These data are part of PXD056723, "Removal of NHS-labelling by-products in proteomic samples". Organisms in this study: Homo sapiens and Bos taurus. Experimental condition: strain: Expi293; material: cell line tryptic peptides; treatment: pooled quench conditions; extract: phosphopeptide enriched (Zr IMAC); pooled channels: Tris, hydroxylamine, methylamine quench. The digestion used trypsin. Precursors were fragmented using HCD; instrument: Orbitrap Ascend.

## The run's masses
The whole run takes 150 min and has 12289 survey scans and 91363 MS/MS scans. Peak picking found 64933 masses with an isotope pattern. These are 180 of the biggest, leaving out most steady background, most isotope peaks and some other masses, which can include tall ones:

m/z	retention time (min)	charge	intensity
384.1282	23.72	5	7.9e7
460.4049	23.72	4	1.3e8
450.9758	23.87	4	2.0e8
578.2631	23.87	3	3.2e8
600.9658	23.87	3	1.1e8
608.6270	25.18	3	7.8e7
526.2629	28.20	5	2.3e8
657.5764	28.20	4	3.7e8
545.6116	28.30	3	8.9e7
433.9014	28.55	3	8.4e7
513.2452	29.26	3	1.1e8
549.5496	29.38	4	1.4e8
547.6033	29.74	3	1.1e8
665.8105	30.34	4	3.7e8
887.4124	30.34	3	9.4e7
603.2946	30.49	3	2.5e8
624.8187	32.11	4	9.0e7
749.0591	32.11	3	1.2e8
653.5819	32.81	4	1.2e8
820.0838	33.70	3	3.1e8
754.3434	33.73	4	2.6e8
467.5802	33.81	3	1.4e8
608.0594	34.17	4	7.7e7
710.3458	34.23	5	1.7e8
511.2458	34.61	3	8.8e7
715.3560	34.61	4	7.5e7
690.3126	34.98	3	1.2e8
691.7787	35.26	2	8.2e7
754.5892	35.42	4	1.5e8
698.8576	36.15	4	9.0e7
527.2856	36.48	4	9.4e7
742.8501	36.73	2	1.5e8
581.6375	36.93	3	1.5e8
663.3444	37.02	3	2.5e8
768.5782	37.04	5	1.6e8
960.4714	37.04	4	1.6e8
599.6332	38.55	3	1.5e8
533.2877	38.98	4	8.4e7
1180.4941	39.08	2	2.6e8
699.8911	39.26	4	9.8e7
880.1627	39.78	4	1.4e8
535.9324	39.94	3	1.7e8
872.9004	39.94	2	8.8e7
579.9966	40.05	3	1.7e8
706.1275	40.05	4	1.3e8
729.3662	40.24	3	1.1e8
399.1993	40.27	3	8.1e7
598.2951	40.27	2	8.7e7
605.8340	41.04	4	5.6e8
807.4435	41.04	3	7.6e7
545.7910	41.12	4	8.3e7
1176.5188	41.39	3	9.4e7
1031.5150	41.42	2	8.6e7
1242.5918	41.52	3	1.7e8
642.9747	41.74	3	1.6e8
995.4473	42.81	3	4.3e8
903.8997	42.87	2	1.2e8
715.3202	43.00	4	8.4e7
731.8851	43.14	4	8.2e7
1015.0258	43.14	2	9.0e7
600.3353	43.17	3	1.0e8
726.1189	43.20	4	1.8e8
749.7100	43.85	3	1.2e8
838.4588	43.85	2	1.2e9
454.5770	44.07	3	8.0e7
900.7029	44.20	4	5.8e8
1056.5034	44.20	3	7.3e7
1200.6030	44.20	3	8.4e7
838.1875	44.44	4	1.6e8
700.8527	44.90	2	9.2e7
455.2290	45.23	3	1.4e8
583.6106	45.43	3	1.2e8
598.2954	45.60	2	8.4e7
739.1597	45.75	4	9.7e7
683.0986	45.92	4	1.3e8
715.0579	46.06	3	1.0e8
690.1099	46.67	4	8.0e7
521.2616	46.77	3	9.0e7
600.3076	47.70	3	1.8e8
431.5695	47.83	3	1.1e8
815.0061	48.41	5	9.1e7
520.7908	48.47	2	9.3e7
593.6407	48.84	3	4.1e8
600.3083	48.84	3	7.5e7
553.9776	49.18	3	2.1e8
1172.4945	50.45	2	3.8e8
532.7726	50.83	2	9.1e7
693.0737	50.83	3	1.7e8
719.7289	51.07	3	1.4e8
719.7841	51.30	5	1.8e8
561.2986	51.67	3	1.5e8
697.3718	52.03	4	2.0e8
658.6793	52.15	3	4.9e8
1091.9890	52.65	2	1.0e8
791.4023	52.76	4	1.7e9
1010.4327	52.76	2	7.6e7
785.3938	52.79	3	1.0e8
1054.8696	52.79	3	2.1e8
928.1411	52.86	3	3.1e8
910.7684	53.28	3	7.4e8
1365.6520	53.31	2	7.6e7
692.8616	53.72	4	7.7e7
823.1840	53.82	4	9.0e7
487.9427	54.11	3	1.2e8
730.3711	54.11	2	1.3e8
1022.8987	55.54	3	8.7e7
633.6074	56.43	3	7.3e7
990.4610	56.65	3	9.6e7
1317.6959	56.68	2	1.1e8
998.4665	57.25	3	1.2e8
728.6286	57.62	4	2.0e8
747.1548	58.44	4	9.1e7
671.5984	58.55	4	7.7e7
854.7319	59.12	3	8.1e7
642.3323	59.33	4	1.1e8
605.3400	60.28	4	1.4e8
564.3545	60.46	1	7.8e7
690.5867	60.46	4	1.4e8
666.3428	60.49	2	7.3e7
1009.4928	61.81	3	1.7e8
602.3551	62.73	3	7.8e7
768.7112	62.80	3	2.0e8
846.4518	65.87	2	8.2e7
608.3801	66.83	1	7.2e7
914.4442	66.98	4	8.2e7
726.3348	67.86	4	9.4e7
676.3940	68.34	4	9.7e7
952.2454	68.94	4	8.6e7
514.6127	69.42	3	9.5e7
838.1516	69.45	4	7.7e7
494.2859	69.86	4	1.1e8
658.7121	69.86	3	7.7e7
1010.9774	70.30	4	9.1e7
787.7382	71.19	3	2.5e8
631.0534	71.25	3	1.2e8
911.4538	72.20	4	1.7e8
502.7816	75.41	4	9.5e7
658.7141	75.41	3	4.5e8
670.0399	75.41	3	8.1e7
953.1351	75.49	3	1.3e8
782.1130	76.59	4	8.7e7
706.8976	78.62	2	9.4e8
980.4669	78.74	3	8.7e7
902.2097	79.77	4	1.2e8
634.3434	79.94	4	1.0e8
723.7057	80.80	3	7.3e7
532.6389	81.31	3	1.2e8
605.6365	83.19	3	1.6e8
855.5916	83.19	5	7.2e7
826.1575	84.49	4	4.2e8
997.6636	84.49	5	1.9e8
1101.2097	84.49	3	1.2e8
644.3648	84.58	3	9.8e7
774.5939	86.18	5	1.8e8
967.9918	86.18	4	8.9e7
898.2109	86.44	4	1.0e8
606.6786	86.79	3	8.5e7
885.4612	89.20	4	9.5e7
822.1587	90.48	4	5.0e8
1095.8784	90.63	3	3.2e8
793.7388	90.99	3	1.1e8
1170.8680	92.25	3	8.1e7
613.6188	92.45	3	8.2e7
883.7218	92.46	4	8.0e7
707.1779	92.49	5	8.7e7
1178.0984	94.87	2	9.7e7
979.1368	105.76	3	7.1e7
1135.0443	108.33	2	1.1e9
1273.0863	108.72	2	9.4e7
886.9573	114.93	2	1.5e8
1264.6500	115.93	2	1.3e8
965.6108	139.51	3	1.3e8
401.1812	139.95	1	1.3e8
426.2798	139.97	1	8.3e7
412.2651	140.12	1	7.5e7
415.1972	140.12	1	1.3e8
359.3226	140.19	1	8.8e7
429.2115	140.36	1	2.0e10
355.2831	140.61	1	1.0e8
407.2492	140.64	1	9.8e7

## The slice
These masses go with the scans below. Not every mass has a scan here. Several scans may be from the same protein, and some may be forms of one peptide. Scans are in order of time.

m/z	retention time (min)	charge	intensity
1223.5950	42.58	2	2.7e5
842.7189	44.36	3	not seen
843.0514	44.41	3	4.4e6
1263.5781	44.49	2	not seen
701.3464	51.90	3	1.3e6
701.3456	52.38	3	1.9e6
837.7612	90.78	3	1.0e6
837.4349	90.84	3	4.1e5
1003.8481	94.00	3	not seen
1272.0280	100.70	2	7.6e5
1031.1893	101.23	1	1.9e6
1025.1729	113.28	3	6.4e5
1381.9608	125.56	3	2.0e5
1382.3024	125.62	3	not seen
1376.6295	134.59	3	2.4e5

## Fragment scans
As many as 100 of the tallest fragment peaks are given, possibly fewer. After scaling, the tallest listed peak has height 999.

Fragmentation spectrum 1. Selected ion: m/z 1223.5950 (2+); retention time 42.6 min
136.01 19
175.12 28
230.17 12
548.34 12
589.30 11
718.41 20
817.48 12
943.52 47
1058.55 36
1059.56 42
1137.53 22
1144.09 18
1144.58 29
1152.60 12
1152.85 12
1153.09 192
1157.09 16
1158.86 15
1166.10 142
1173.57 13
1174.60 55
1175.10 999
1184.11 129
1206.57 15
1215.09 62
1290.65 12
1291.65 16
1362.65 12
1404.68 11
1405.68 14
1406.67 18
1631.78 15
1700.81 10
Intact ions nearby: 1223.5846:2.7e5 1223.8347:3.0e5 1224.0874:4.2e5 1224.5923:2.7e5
Likeliest peptide: [TMTpro]-SRTS[Phospho]VQTEDDQLIAGQSAR, probability 65%; or [TMTpro]-SRT[Phospho]SVQTEDDQLIAGQSAR, probability 25%; or [TMTpro]-S[Phospho]RTSVQTEDDQLIAGQSAR, probability 5%
Positional isomers that this scan does not fully resolve.
Source protein: Catenin alpha-1 (CTNNA1, P35221) (or a close relative)
Assignments under the best match:
m/z 175.12: y1
m/z 548.34: b2
m/z 589.30: y6
m/z 718.41: b4-H3PO4
m/z 817.48: b5-H3PO4
m/z 943.52: y9
m/z 1058.55: y10
m/z 1059.56: y10 13C
m/z 1173.57: y11
m/z 1174.60: parent-H3PO4 2+
m/z 1290.65: b9-H3PO4
m/z 1291.65: b9-H3PO4 13C
m/z 1405.68: b10-H3PO4
m/z 1406.67: b10-H3PO4 13C

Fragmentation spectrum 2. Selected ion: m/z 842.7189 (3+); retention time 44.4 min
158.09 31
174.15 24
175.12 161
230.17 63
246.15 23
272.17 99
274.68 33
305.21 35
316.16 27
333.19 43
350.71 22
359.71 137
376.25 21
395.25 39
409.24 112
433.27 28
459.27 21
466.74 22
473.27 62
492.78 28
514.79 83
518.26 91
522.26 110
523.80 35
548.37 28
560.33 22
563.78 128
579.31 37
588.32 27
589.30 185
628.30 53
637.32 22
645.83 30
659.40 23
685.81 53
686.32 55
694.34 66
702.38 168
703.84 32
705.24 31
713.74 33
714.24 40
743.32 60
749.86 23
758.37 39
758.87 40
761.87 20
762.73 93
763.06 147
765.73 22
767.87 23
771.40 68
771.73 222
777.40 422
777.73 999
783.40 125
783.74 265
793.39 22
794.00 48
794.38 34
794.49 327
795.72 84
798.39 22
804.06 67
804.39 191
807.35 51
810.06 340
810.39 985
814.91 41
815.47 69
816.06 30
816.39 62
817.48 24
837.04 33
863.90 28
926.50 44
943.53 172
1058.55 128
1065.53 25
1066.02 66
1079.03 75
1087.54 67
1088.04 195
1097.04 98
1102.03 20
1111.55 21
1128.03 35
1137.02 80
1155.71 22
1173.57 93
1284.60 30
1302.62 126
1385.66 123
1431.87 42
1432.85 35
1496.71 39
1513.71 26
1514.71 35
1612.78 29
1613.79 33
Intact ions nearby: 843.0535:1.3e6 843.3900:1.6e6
Likeliest peptide: [TMTpro]-SRTS[Phospho]VQT[Phospho]EDDQLIAGQSAR, probability 75%; or [TMTpro]-SRT[Phospho]SVQT[Phospho]EDDQLIAGQSAR, probability 15%; or [TMTpro]-S[Phospho]RTSVQT[Phospho]EDDQLIAGQSAR, probability 5%
Positional isomers that this scan does not fully resolve.
Source protein: Catenin alpha-1 (CTNNA1, P35221) (or a close relative)
Assignments under the best match:
m/z 158.09: y1-NH3
m/z 175.12: y1
m/z 246.15: y2
m/z 274.68: b2 2+
m/z 305.21: tag ion
m/z 316.16: y3-NH3
m/z 333.19: y3
m/z 359.71: b4-H3PO4 2+
m/z 409.24: b5-H3PO4 2+
m/z 473.27: b6-H3PO4 2+
m/z 518.26: y5
m/z 522.26: b6 2+
m/z 563.78: b7-H3PO4 2+
m/z 589.30: y6
m/z 628.30: b8-H3PO4 2+
m/z 685.81: b9-H3PO4 2+
m/z 686.32: b9-H3PO4 2+ 13C
m/z 702.38: y7
m/z 743.32: b10-H3PO4 2+
m/z 807.35: b11-H3PO4 2+
m/z 810.06: parent-H3PO4 3+
m/z 815.47: y8
m/z 816.39: b4
m/z 817.48: b5-H3PO4
m/z 837.04: parent-NH3 3+
m/z 863.90: b12-H3PO4 2+
m/z 926.50: y9-NH3
m/z 943.53: y9
m/z 1058.55: y10
m/z 1173.57: y11
m/z 1284.60: y12-H2O
m/z 1302.62: y12
m/z 1385.66: y13-H3PO4
m/z 1513.71: y14-H3PO4
m/z 1514.71: y14-H3PO4 13C
m/z 1612.78: y15-H3PO4
m/z 1613.79: y15-H3PO4 13C

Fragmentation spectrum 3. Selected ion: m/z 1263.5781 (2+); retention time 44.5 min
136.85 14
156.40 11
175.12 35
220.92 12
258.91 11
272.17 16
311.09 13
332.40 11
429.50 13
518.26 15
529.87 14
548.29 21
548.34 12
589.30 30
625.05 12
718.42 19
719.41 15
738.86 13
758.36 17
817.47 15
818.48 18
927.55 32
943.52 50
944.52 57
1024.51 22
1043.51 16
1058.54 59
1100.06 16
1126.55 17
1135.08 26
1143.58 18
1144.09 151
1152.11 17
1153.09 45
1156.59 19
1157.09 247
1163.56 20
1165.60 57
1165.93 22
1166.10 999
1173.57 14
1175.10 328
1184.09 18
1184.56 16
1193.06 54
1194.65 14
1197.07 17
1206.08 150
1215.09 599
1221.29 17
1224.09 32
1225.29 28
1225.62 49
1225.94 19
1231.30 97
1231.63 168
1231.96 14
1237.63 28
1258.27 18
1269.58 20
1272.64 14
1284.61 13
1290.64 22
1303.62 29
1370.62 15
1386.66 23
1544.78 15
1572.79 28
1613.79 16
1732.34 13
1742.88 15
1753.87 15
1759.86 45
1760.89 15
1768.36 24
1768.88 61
Likeliest peptide: [TMTpro]-SRTS[Phospho]VQT[Phospho]EDDQLIAGQSAR, probability 55%; or [TMTpro]-SRT[Phospho]SVQT[Phospho]EDDQLIAGQSAR, probability 20%; or [TMTpro]-S[Phospho]RTSVQT[Phospho]EDDQLIAGQSAR, probability 10%
Positional isomers that this scan does not fully resolve.
Source protein: Catenin alpha-1 (CTNNA1, P35221) (or a close relative)
Assignments under the best match:
m/z 175.12: y1
m/z 518.26: y5
m/z 548.34: b2
m/z 589.30: y6
m/z 817.47: b5-H3PO4
m/z 943.52: y9
m/z 944.52: y9 13C
m/z 1043.51: b6
m/z 1058.54: y10
m/z 1126.55: b7-H3PO4
m/z 1173.57: y11
m/z 1284.61: y12-H2O
m/z 1370.62: b9-H3PO4

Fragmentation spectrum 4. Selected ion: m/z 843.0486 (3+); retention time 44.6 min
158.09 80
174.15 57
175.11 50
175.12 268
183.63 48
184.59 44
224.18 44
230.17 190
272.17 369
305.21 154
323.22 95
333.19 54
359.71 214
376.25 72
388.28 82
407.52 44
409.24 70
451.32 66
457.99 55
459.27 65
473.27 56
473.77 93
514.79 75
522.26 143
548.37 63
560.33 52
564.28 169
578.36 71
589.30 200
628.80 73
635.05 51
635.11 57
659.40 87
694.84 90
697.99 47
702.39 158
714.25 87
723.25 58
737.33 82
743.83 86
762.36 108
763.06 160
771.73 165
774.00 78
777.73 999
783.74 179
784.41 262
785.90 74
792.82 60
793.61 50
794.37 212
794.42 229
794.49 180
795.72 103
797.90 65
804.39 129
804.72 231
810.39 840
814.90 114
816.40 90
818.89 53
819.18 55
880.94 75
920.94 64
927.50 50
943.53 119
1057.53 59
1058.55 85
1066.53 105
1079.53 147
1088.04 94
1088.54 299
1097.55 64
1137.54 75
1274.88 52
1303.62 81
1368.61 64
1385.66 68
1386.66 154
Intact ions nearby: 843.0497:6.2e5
Likeliest peptide: [TMTpro]-SRTS[Phospho]VQT[Phospho]EDDQLIAGQSAR selected as M+1, probability 50%; or [TMTpro]-S[Phospho]RTSVQT[Phospho]EDDQLIAGQSAR selected as M+1, probability 30%; or [TMTpro]-SRT[Phospho]SVQT[Phospho]EDDQLIAGQSAR selected as M+1, probability 10%
Positional isomers that this scan does not fully resolve.
Source protein: Catenin alpha-1 (CTNNA1, P35221) (or a close relative)
Assignments under the best match:
m/z 158.09: y1-NH3
m/z 175.12: y1
m/z 305.21: tag ion
m/z 333.19: y3
m/z 359.71: b4-H3PO4 2+
m/z 409.24: b5-H3PO4 2+
m/z 473.27: b6-H3PO4 2+
m/z 473.77: b6-H3PO4 2+ 13C
m/z 522.26: b6 2+
m/z 589.30: y6
m/z 702.39: y7
m/z 816.40: b4
m/z 943.53: y9
m/z 1058.55: y10
m/z 1385.66: y13-H3PO4
m/z 1386.66: y13-H3PO4 13C

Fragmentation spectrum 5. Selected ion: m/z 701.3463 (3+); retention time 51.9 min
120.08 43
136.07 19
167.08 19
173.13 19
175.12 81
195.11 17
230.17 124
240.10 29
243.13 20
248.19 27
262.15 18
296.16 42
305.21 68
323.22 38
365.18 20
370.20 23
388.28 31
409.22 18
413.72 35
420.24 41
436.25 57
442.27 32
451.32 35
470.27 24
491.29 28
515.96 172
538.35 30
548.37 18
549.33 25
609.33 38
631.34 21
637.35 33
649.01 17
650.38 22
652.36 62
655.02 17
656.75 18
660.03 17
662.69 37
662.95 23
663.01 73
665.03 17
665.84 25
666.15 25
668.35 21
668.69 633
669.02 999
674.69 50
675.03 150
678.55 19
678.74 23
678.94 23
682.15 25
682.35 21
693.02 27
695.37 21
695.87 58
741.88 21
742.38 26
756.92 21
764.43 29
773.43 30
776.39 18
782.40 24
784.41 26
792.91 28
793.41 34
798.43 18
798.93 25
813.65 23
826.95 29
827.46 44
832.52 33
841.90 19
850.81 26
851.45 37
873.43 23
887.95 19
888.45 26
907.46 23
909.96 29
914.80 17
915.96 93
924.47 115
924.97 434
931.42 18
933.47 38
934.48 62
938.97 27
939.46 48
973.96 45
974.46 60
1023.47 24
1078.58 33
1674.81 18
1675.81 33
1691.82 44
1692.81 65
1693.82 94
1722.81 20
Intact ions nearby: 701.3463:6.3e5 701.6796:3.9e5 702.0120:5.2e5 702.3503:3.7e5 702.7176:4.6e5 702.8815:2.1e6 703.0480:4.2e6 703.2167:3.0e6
Likeliest peptide: [TMTpro]-DK[TMTpro]ESGGSGS[Phospho]SLFSR, probability 55%; or [TMTpro]-DK[TMTpro]ESGGS[Phospho]GSSLFSR, probability 30%; or [TMTpro]-DK[TMTpro]ES[Phospho]GGSGSSLFSR, probability 5%
Positional isomers that this scan does not fully resolve.
Source protein: Monocarboxylate transporter 10 (SLC16A10, Q8TF71)
Assignments under the best match:
m/z 120.08: imm F
m/z 175.12: y1
m/z 262.15: y2
m/z 296.16: y5-H2O 2+
m/z 305.21: tag ion
m/z 409.22: y3
m/z 420.24: b1
m/z 491.29: b3 2+
m/z 609.33: y5
m/z 668.69: parent-H3PO4 3+
m/z 669.02: parent-H3PO4 3+ 13C
m/z 741.88: b10-H3PO4 2+
m/z 742.38: b10-H3PO4 2+ 13C
m/z 792.91: y13-H3PO4 2+
m/z 793.41: y13-H3PO4 2+ 13C
m/z 798.43: b11-H3PO4 2+
m/z 798.93: b11-H3PO4 2+ 13C
m/z 841.90: y13 2+
m/z 1023.47: y11-H3PO4
m/z 1675.81: b11-H2O
m/z 1693.82: b11

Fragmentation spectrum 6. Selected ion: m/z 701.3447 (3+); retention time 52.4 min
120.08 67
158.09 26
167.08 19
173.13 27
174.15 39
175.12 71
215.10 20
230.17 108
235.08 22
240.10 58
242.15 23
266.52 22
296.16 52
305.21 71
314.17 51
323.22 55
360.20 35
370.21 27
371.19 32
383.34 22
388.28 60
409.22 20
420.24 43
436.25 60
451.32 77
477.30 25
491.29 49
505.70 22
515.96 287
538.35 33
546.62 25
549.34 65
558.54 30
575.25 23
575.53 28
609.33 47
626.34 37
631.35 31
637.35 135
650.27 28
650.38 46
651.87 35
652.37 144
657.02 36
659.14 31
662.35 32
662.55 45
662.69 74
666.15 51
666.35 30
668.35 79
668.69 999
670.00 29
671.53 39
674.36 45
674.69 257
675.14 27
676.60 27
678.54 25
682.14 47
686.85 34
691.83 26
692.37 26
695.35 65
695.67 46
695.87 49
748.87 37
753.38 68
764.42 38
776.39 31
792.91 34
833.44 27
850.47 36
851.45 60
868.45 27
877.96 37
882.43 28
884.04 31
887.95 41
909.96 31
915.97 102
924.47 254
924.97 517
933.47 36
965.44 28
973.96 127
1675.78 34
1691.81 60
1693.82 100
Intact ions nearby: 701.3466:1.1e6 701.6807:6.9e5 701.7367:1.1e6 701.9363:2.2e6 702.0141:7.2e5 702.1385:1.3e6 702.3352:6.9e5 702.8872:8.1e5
Likeliest peptide: [TMTpro]-DK[TMTpro]ESGGS[Phospho]GSSLFSR, probability 65%; or [TMTpro]-DK[TMTpro]ES[Phospho]GGSGSSLFSR, probability 20%
Positional isomers that this scan does not fully resolve.
Source protein: Monocarboxylate transporter 10 (SLC16A10, Q8TF71)
Assignments under the best match:
m/z 120.08: imm F
m/z 158.09: y1-NH3
m/z 175.12: y1
m/z 305.21: tag ion
m/z 409.22: y3
m/z 420.24: b1
m/z 491.29: b3 2+
m/z 609.33: y5
m/z 626.34: b7-H3PO4 2+
m/z 668.69: parent-H3PO4 3+
m/z 695.67: parent-NH3 3+
m/z 753.38: y7
m/z 792.91: y13-H3PO4 2+
m/z 1693.82: b11

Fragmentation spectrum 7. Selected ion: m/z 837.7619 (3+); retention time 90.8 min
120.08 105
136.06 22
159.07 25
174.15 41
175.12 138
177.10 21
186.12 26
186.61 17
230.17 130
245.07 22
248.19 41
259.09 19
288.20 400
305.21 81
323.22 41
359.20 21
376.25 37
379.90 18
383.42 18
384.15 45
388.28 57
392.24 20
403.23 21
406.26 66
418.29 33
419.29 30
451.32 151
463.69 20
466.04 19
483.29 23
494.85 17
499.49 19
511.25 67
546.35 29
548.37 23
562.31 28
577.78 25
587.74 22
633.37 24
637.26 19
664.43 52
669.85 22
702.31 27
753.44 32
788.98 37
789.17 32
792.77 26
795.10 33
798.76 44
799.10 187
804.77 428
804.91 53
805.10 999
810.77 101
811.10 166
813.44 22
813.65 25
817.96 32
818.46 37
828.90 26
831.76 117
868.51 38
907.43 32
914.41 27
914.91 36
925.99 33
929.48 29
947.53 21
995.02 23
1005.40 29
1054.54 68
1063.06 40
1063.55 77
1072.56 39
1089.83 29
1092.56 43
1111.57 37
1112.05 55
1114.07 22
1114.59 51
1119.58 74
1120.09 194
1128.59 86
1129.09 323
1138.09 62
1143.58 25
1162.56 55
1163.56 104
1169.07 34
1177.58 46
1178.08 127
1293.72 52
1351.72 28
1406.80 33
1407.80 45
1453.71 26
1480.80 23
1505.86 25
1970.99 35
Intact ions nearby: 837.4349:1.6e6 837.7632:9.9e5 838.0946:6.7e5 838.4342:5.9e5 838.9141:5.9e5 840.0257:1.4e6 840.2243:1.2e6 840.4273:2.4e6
Likeliest peptide: [TMTpro]-TSS[Phospho]TDEVLSLEEK[TMTpro]DLR selected as M+1, probability 50%; or [TMTpro]-TS[Phospho]STDEVLSLEEK[TMTpro]DLR selected as M+1, probability 40%
Positional isomers that this scan does not fully resolve.
Source protein: Isoform E47 of Transcription factor E2-alpha (TCF3, P15923-2)
Assignments under the best match:
m/z 175.12: y1
m/z 288.20: y2
m/z 305.21: tag ion
m/z 403.23: y3
m/z 406.26: b1
m/z 562.31: b3-H3PO4
m/z 753.44: y10 2+
m/z 804.77: parent-H3PO4 3+
m/z 805.10: parent-H3PO4 3+ 13C
m/z 817.96: y11 2+
m/z 818.46: y11 2+ 13C
m/z 831.76: parent-NH3 3+
m/z 907.43: b6-H3PO4
m/z 925.99: y13 2+
m/z 947.53: y5-NH3
m/z 1005.40: b6
m/z 1063.06: b14-H3PO4 2+
m/z 1063.55: b14-H3PO4 2+ 13C
m/z 1112.05: b14 2+
m/z 1119.58: b8-H3PO4
m/z 1293.72: y8
m/z 1406.80: y9
m/z 1407.80: y9 13C
m/z 1505.86: y10

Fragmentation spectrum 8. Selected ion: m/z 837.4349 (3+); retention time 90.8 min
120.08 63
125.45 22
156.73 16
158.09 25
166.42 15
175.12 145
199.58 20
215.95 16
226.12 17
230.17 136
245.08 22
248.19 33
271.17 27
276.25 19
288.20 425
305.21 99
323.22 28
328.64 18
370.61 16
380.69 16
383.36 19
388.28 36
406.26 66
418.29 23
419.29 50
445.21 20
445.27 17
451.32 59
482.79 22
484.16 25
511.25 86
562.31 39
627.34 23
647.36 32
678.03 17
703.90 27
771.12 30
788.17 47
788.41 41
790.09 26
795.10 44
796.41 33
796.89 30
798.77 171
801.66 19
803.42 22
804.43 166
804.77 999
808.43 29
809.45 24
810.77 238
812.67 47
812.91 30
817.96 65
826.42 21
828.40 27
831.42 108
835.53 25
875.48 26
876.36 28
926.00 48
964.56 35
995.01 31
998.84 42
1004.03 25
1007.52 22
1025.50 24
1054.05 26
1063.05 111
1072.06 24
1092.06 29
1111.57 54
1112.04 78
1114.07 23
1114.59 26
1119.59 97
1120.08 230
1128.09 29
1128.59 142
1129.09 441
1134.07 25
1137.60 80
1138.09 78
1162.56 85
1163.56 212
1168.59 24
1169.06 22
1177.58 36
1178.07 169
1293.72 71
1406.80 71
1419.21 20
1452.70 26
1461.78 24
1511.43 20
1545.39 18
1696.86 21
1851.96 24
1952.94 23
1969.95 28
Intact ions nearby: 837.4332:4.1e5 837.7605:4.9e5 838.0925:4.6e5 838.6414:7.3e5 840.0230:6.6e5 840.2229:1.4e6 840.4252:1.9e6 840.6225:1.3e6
Likeliest peptide: [TMTpro]-TSS[Phospho]TDEVLSLEEK[TMTpro]DLR, probability 55%; or [TMTpro]-TS[Phospho]STDEVLSLEEK[TMTpro]DLR, probability 40%
Positional isomers that this scan does not fully resolve.
Source protein: Isoform E47 of Transcription factor E2-alpha (TCF3, P15923-2)
Assignments under the best match:
m/z 158.09: y1-NH3
m/z 175.12: y1
m/z 271.17: y2-NH3
m/z 288.20: y2
m/z 305.21: tag ion
m/z 406.26: b1
m/z 482.79: y5 2+
m/z 562.31: b3-H3PO4
m/z 647.36: y8 2+
m/z 703.90: y9 2+
m/z 804.77: parent-H3PO4 3+
m/z 809.45: y11-NH3 2+
m/z 817.96: y11 2+
m/z 831.42: parent-H2O 3+
m/z 835.53: y4
m/z 875.48: y12 2+
m/z 876.36: b5
m/z 926.00: y13 2+
m/z 964.56: y5
m/z 1004.03: y15-H3PO4 2+
m/z 1063.05: b14-H3PO4 2+
m/z 1112.04: b14 2+
m/z 1119.59: b8-H3PO4
m/z 1168.59: b15 2+
m/z 1293.72: y8
m/z 1406.80: y9

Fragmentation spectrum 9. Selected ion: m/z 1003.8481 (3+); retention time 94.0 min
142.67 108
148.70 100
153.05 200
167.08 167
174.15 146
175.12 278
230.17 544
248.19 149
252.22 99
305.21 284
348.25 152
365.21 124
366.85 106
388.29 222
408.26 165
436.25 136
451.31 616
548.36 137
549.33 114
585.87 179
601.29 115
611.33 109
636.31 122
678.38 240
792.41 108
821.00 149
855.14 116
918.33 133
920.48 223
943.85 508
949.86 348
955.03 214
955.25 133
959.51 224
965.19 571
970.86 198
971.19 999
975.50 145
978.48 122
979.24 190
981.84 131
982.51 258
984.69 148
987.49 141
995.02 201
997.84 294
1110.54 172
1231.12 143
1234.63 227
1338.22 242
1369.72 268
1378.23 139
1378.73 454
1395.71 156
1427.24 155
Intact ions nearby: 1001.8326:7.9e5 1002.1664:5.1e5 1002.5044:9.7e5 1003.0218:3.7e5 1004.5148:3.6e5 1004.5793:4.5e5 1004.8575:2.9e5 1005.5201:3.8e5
Likeliest peptide: [TMTpro]-MLENQNSLLS[Phospho]SSSGM[Oxidation]FK[TMTpro]K[TMTpro], probability 20%; or [TMTpro]-MLENQNSLLSS[Phospho]SSGM[Oxidation]FK[TMTpro]K[TMTpro], probability 20%; or [TMTpro]-MLENQNSLLSSSS[Phospho]GM[Oxidation]FK[TMTpro]K[TMTpro], probability 20%; or [TMTpro]-MLENQNSLLSSS[Phospho]SGM[Oxidation]FK[TMTpro]K[TMTpro], probability 20%
Positional isomers that this scan does not fully resolve.
Source protein: Monocarboxylate transporter 10 (SLC16A10, Q8TF71), if the peptide is right
Assignments under the best match:
m/z 305.21: tag ion
m/z 408.26: a1
m/z 436.25: b1
m/z 451.31: y1
m/z 549.33: b2
m/z 678.38: b3
m/z 792.41: b4
m/z 920.48: b5
m/z 971.19: parent-H3PO4 3+
m/z 982.51: parent-CH4SO 3+
m/z 997.84: parent-H2O 3+
m/z 1231.12: y16 2+
m/z 1234.63: b8

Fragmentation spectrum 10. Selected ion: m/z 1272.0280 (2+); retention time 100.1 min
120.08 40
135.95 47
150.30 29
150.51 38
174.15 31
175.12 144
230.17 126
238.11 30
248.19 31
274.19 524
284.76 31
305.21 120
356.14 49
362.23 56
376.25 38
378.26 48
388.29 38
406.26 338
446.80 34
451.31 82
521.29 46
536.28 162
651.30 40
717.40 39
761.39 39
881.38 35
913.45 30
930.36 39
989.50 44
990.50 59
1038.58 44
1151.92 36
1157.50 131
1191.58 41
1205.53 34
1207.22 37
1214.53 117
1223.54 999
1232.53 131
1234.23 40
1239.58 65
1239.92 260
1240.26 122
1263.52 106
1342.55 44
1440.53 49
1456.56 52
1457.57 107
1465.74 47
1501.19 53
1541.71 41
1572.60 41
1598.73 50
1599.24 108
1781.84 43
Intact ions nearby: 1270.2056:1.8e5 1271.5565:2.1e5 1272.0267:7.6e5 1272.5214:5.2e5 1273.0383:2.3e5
Likeliest peptide: [TMTpro]-TPEELDDS[Phospho]DFETEDFDVR, probability 99%
Source protein: Catenin alpha-1 (CTNNA1, P35221)
Assignments:
m/z 120.08: imm F
m/z 175.12: y1
m/z 274.19: y2
m/z 305.21: tag ion
m/z 356.14: internal PEE
m/z 378.26: a1
m/z 406.26: b1
m/z 536.28: y4
m/z 651.30: y5
m/z 761.39: b4
m/z 881.38: y7
m/z 989.50: b6
m/z 1157.50: y9
m/z 1263.52: parent-NH3 2+
m/z 1456.56: y12-H3PO4

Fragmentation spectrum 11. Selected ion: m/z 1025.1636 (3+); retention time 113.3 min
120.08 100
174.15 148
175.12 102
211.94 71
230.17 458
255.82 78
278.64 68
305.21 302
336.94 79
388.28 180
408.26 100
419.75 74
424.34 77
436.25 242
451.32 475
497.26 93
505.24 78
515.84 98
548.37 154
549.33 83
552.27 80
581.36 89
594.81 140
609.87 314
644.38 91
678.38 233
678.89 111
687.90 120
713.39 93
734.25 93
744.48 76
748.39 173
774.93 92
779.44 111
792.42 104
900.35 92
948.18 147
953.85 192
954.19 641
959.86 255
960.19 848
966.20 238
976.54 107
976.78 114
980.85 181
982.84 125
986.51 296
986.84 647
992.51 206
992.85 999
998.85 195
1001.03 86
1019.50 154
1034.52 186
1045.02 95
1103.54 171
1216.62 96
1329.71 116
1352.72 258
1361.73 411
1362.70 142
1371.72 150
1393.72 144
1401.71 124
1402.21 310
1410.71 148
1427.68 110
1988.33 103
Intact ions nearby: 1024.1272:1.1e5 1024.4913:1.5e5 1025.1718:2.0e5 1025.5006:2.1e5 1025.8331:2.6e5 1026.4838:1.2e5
Likeliest peptide: [TMTpro]-MLENQNS[Phospho]LLSSSS[Phospho]GMFK[TMTpro]K[TMTpro], probability 65%; or [TMTpro]-MLENQNS[Phospho]LLSSS[Phospho]SGMFK[TMTpro]K[TMTpro], probability 20%
Positional isomers that this scan does not fully resolve.
Source protein: Monocarboxylate transporter 10 (SLC16A10, Q8TF71)
Assignments under the best match:
m/z 120.08: imm F
m/z 305.21: tag ion
m/z 408.26: a1
m/z 436.25: b1
m/z 451.32: y1
m/z 515.84: y3 2+
m/z 549.33: b2
m/z 581.36: y4 2+
m/z 609.87: y5 2+
m/z 678.38: b3
m/z 687.90: y7-H3PO4 2+
m/z 774.93: y9-H3PO4 2+
m/z 792.42: b4
m/z 992.51: parent-H3PO4 3+
m/z 1019.50: parent-NH3 3+
m/z 1034.52: b6
m/z 1103.54: b7-H3PO4
m/z 1216.62: b8-H3PO4
m/z 1329.71: b9-H3PO4
m/z 1427.68: b9

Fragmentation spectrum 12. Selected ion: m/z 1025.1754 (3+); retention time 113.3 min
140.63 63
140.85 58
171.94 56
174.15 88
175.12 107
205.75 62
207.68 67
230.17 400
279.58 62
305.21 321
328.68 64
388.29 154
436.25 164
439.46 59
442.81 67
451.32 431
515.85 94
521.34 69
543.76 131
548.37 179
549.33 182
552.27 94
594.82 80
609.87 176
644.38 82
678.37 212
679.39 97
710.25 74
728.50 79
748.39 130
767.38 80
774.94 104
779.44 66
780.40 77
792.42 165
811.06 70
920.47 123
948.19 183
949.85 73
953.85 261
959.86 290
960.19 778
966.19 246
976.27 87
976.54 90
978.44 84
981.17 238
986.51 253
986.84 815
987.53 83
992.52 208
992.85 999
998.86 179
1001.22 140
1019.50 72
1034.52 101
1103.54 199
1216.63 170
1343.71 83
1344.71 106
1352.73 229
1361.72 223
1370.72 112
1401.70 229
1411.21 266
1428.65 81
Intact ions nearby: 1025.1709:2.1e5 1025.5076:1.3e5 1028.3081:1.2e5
Likeliest peptide: [TMTpro]-MLENQNS[Phospho]LLSSSS[Phospho]GMFK[TMTpro]K[TMTpro], probability 60%; or [TMTpro]-MLENQNS[Phospho]LLSS[Phospho]SSGMFK[TMTpro]K[TMTpro], probability 20%; or [TMTpro]-MLENQNS[Phospho]LLSSS[Phospho]SGMFK[TMTpro]K[TMTpro], probability 10%; or [TMTpro]-MLENQNS[Phospho]LLS[Phospho]SSSGMFK[TMTpro]K[TMTpro], probability 5%
Positional isomers that this scan does not fully resolve.
Source protein: Monocarboxylate transporter 10 (SLC16A10, Q8TF71)
Assignments under the best match:
m/z 305.21: tag ion
m/z 436.25: b1
m/z 451.32: y1
m/z 515.85: y3 2+
m/z 521.34: a2
m/z 549.33: b2
m/z 609.87: y5 2+
m/z 644.38: y6-H3PO4 2+
m/z 678.37: b3
m/z 774.94: y9-H3PO4 2+
m/z 780.40: y8 2+
m/z 792.42: b4
m/z 920.47: b5
m/z 992.52: parent-H3PO4 3+
m/z 1019.50: parent-NH3 3+
m/z 1034.52: b6
m/z 1103.54: b7-H3PO4
m/z 1216.63: b8-H3PO4

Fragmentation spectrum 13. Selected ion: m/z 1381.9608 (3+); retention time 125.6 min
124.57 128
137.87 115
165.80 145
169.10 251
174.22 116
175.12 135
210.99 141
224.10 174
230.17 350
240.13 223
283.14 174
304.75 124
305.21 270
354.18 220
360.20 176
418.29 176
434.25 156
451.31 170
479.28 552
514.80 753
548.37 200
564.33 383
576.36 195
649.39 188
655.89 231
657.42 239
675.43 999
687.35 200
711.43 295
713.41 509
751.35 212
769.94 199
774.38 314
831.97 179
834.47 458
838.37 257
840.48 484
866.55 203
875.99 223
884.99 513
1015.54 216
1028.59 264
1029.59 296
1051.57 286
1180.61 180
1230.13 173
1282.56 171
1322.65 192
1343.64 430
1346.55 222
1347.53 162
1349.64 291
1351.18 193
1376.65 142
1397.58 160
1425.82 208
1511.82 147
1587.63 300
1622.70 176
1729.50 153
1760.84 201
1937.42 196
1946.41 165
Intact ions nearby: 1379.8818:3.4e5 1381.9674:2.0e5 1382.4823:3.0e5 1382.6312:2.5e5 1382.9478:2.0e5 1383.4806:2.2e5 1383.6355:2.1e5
Likeliest peptide: [TMTpro]-EK[TMTpro]PSFIDLETFNAGSDVGS[Phospho]DSEYESPFM[Oxidation]GGAR, probability 75%; or [TMTpro]-EK[TMTpro]PSFIDLETFNAGSDVGSDS[Phospho]EYESPFM[Oxidation]GGAR, probability 5%
Positional isomers that this scan does not fully resolve.
Source protein: Zinc transporter ZIP3 (SLC39A3, Q9BRY0), if the peptide is right
Assignments under the best match:
m/z 175.12: y1
m/z 305.21: tag ion
m/z 360.20: y4
m/z 434.25: b1
m/z 655.89: b6 2+
m/z 687.35: y7-CH4SO
m/z 713.41: b7 2+
m/z 751.35: y7
m/z 769.94: b8 2+
m/z 774.38: y8-CH4SO
m/z 834.47: b9 2+
m/z 838.37: y8
m/z 866.55: b2
m/z 875.99: b10-H2O 2+
m/z 884.99: b10 2+
m/z 1015.54: b12 2+
m/z 1180.61: b16 2+
m/z 1230.13: b17 2+
m/z 1282.56: y12-CH4SO
m/z 1346.55: y12
m/z 1397.58: y13-CH4SO
m/z 1425.82: b7
m/z 1587.63: y15-H3PO4

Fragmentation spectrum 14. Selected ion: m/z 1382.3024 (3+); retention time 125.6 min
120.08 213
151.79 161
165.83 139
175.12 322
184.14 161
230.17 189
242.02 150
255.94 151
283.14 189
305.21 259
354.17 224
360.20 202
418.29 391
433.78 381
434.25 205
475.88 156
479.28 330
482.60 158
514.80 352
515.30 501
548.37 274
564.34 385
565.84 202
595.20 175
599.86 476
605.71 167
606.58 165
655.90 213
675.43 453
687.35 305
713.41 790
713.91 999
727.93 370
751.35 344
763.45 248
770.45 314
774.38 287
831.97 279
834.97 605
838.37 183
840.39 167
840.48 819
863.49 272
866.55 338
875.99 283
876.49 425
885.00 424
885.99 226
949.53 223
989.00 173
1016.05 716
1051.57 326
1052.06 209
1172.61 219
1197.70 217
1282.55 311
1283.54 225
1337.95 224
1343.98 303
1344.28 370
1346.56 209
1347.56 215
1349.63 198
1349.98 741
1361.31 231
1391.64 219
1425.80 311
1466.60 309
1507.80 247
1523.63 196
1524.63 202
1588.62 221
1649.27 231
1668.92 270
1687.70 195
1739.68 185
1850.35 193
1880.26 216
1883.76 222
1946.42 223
Likeliest peptide: [TMTpro]-EK[TMTpro]PSFIDLET[Phospho]FNAGSDVGSDSEYESPFM[Oxidation]GGAR selected as M+1, probability 25%; or [TMTpro]-EK[TMTpro]PSFIDLETFNAGS[Phospho]DVGSDSEYESPFM[Oxidation]GGAR selected as M+1, probability 20%; or [TMTpro]-EK[TMTpro]PSFIDLETFNAGSDVGS[Phospho]DSEYESPFM[Oxidation]GGAR selected as M+1, probability 20%; or [TMTpro]-EK[TMTpro]PSFIDLETFN[Deamidated]AGS[Phospho]DVGSDSEYESPFM[Oxidation]GGAR, probability 10%
Source protein: Zinc transporter ZIP3 (SLC39A3, Q9BRY0), if the peptide is right
Assignments under the best match:
m/z 120.08: imm F
m/z 175.12: y1
m/z 305.21: tag ion
m/z 360.20: y4
m/z 433.78: b2 2+
m/z 434.25: b1
m/z 655.90: b6 2+
m/z 687.35: y7-CH4SO
m/z 713.41: b7 2+
m/z 713.91: b7 2+ 13C
m/z 751.35: y7
m/z 774.38: y8-CH4SO
m/z 838.37: y8
m/z 866.55: b2
m/z 875.99: b10-H3PO4 2+
m/z 876.49: b10-H3PO4 2+ 13C
m/z 949.53: b11-H3PO4 2+
m/z 1197.70: b5
m/z 1282.55: y12-CH4SO
m/z 1346.56: y12
m/z 1347.56: y12 13C
m/z 1425.80: b7
m/z 1588.62: y15-NH3
m/z 1687.70: y16-NH3

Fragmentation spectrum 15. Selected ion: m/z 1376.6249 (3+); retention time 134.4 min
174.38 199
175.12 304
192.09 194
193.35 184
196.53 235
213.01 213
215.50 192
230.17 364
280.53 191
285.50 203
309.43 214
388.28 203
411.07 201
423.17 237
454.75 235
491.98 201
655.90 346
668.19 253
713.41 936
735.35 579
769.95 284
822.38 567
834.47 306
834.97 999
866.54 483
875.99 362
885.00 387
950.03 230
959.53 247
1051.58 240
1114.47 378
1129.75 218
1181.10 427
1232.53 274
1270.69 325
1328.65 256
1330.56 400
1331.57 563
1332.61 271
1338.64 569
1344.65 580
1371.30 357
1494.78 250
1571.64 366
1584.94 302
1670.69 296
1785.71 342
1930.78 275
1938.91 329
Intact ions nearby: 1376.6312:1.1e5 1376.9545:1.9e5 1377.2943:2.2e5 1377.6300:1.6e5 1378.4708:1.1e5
Likeliest peptide: [TMTpro]-EK[TMTpro]PSFIDLETFNAGSDVGS[Phospho]DSEYESPFMGGAR, probability 85%
Source protein: Zinc transporter ZIP3 (SLC39A3, Q9BRY0)
Assignments:
m/z 175.12: y1
m/z 655.90: b6 2+
m/z 713.41: b7 2+
m/z 735.35: y7
m/z 769.95: b8 2+
m/z 822.38: y8
m/z 834.47: b9 2+
m/z 866.54: b2
m/z 875.99: b10-H2O 2+
m/z 885.00: b10 2+
m/z 950.03: b11-NH3 2+
m/z 1330.56: y12
m/z 1331.57: y12 13C
m/z 1571.64: y15-H3PO4
m/z 1670.69: y16-H3PO4
m/z 1785.71: y17-H3PO4

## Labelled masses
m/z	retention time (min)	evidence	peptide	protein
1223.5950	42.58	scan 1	[TMTpro]-SRTS[Phospho]VQTEDDQLIAGQSAR (site uncertain)	CTNNA1 (or a close relative)
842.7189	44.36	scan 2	[TMTpro]-SRTS[Phospho]VQT[Phospho]EDDQLIAGQSAR (site uncertain)	CTNNA1 (or a close relative)
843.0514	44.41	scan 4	[TMTpro]-SRTS[Phospho]VQT[Phospho]EDDQLIAGQSAR selected as M+1 (site uncertain)	CTNNA1 (or a close relative)
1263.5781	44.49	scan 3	[TMTpro]-SRTS[Phospho]VQT[Phospho]EDDQLIAGQSAR (site uncertain)	CTNNA1 (or a close relative)
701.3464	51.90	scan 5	[TMTpro]-DK[TMTpro]ESGGSGS[Phospho]SLFSR (site uncertain)	SLC16A10
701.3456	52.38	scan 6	[TMTpro]-DK[TMTpro]ESGGS[Phospho]GSSLFSR (site uncertain)	SLC16A10
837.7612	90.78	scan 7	[TMTpro]-TSS[Phospho]TDEVLSLEEK[TMTpro]DLR selected as M+1 (site uncertain)	TCF3
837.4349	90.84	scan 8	[TMTpro]-TSS[Phospho]TDEVLSLEEK[TMTpro]DLR (site uncertain)	TCF3
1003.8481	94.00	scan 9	[TMTpro]-MLENQNSLLS[Phospho]SSSGM[Oxidation]FK[TMTpro]K[TMTpro] (only a guess)	SLC16A10, if the peptide is right
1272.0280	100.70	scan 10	[TMTpro]-TPEELDDS[Phospho]DFETEDFDVR	CTNNA1
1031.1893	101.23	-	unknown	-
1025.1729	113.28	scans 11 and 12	[TMTpro]-MLENQNS[Phospho]LLSSSS[Phospho]GMFK[TMTpro]K[TMTpro] (site uncertain)	SLC16A10
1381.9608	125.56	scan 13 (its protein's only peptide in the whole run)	[TMTpro]-EK[TMTpro]PSFIDLETFNAGSDVGS[Phospho]DSEYESPFM[Oxidation]GGAR (uncertain)	SLC39A3, if the peptide is right (rests on one peptide)
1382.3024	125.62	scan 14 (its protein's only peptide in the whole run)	[TMTpro]-EK[TMTpro]PSFIDLET[Phospho]FNAGSDVGSDSEYESPFM[Oxidation]GGAR selected as M+1 (only a guess)	SLC39A3, if the peptide is right (rests on one peptide)
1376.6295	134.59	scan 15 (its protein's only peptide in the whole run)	[TMTpro]-EK[TMTpro]PSFIDLETFNAGSDVGS[Phospho]DSEYESPFMGGAR	SLC39A3 (rests on one peptide)

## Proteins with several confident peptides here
- Scans 1, 2, 3, 4 and 10: 2 peptides of Catenin alpha-1 (CTNNA1, P35221). These scans cover residues 634-670 of its 906 residues. 1 of the peptides could also come from a close relative.
- Scans 5, 6, 11 and 12: 2 peptides of Monocarboxylate transporter 10 (SLC16A10, Q8TF71). These scans cover residues 260-273 and 492-509 of its 515 residues. Scan 9 may belong here too.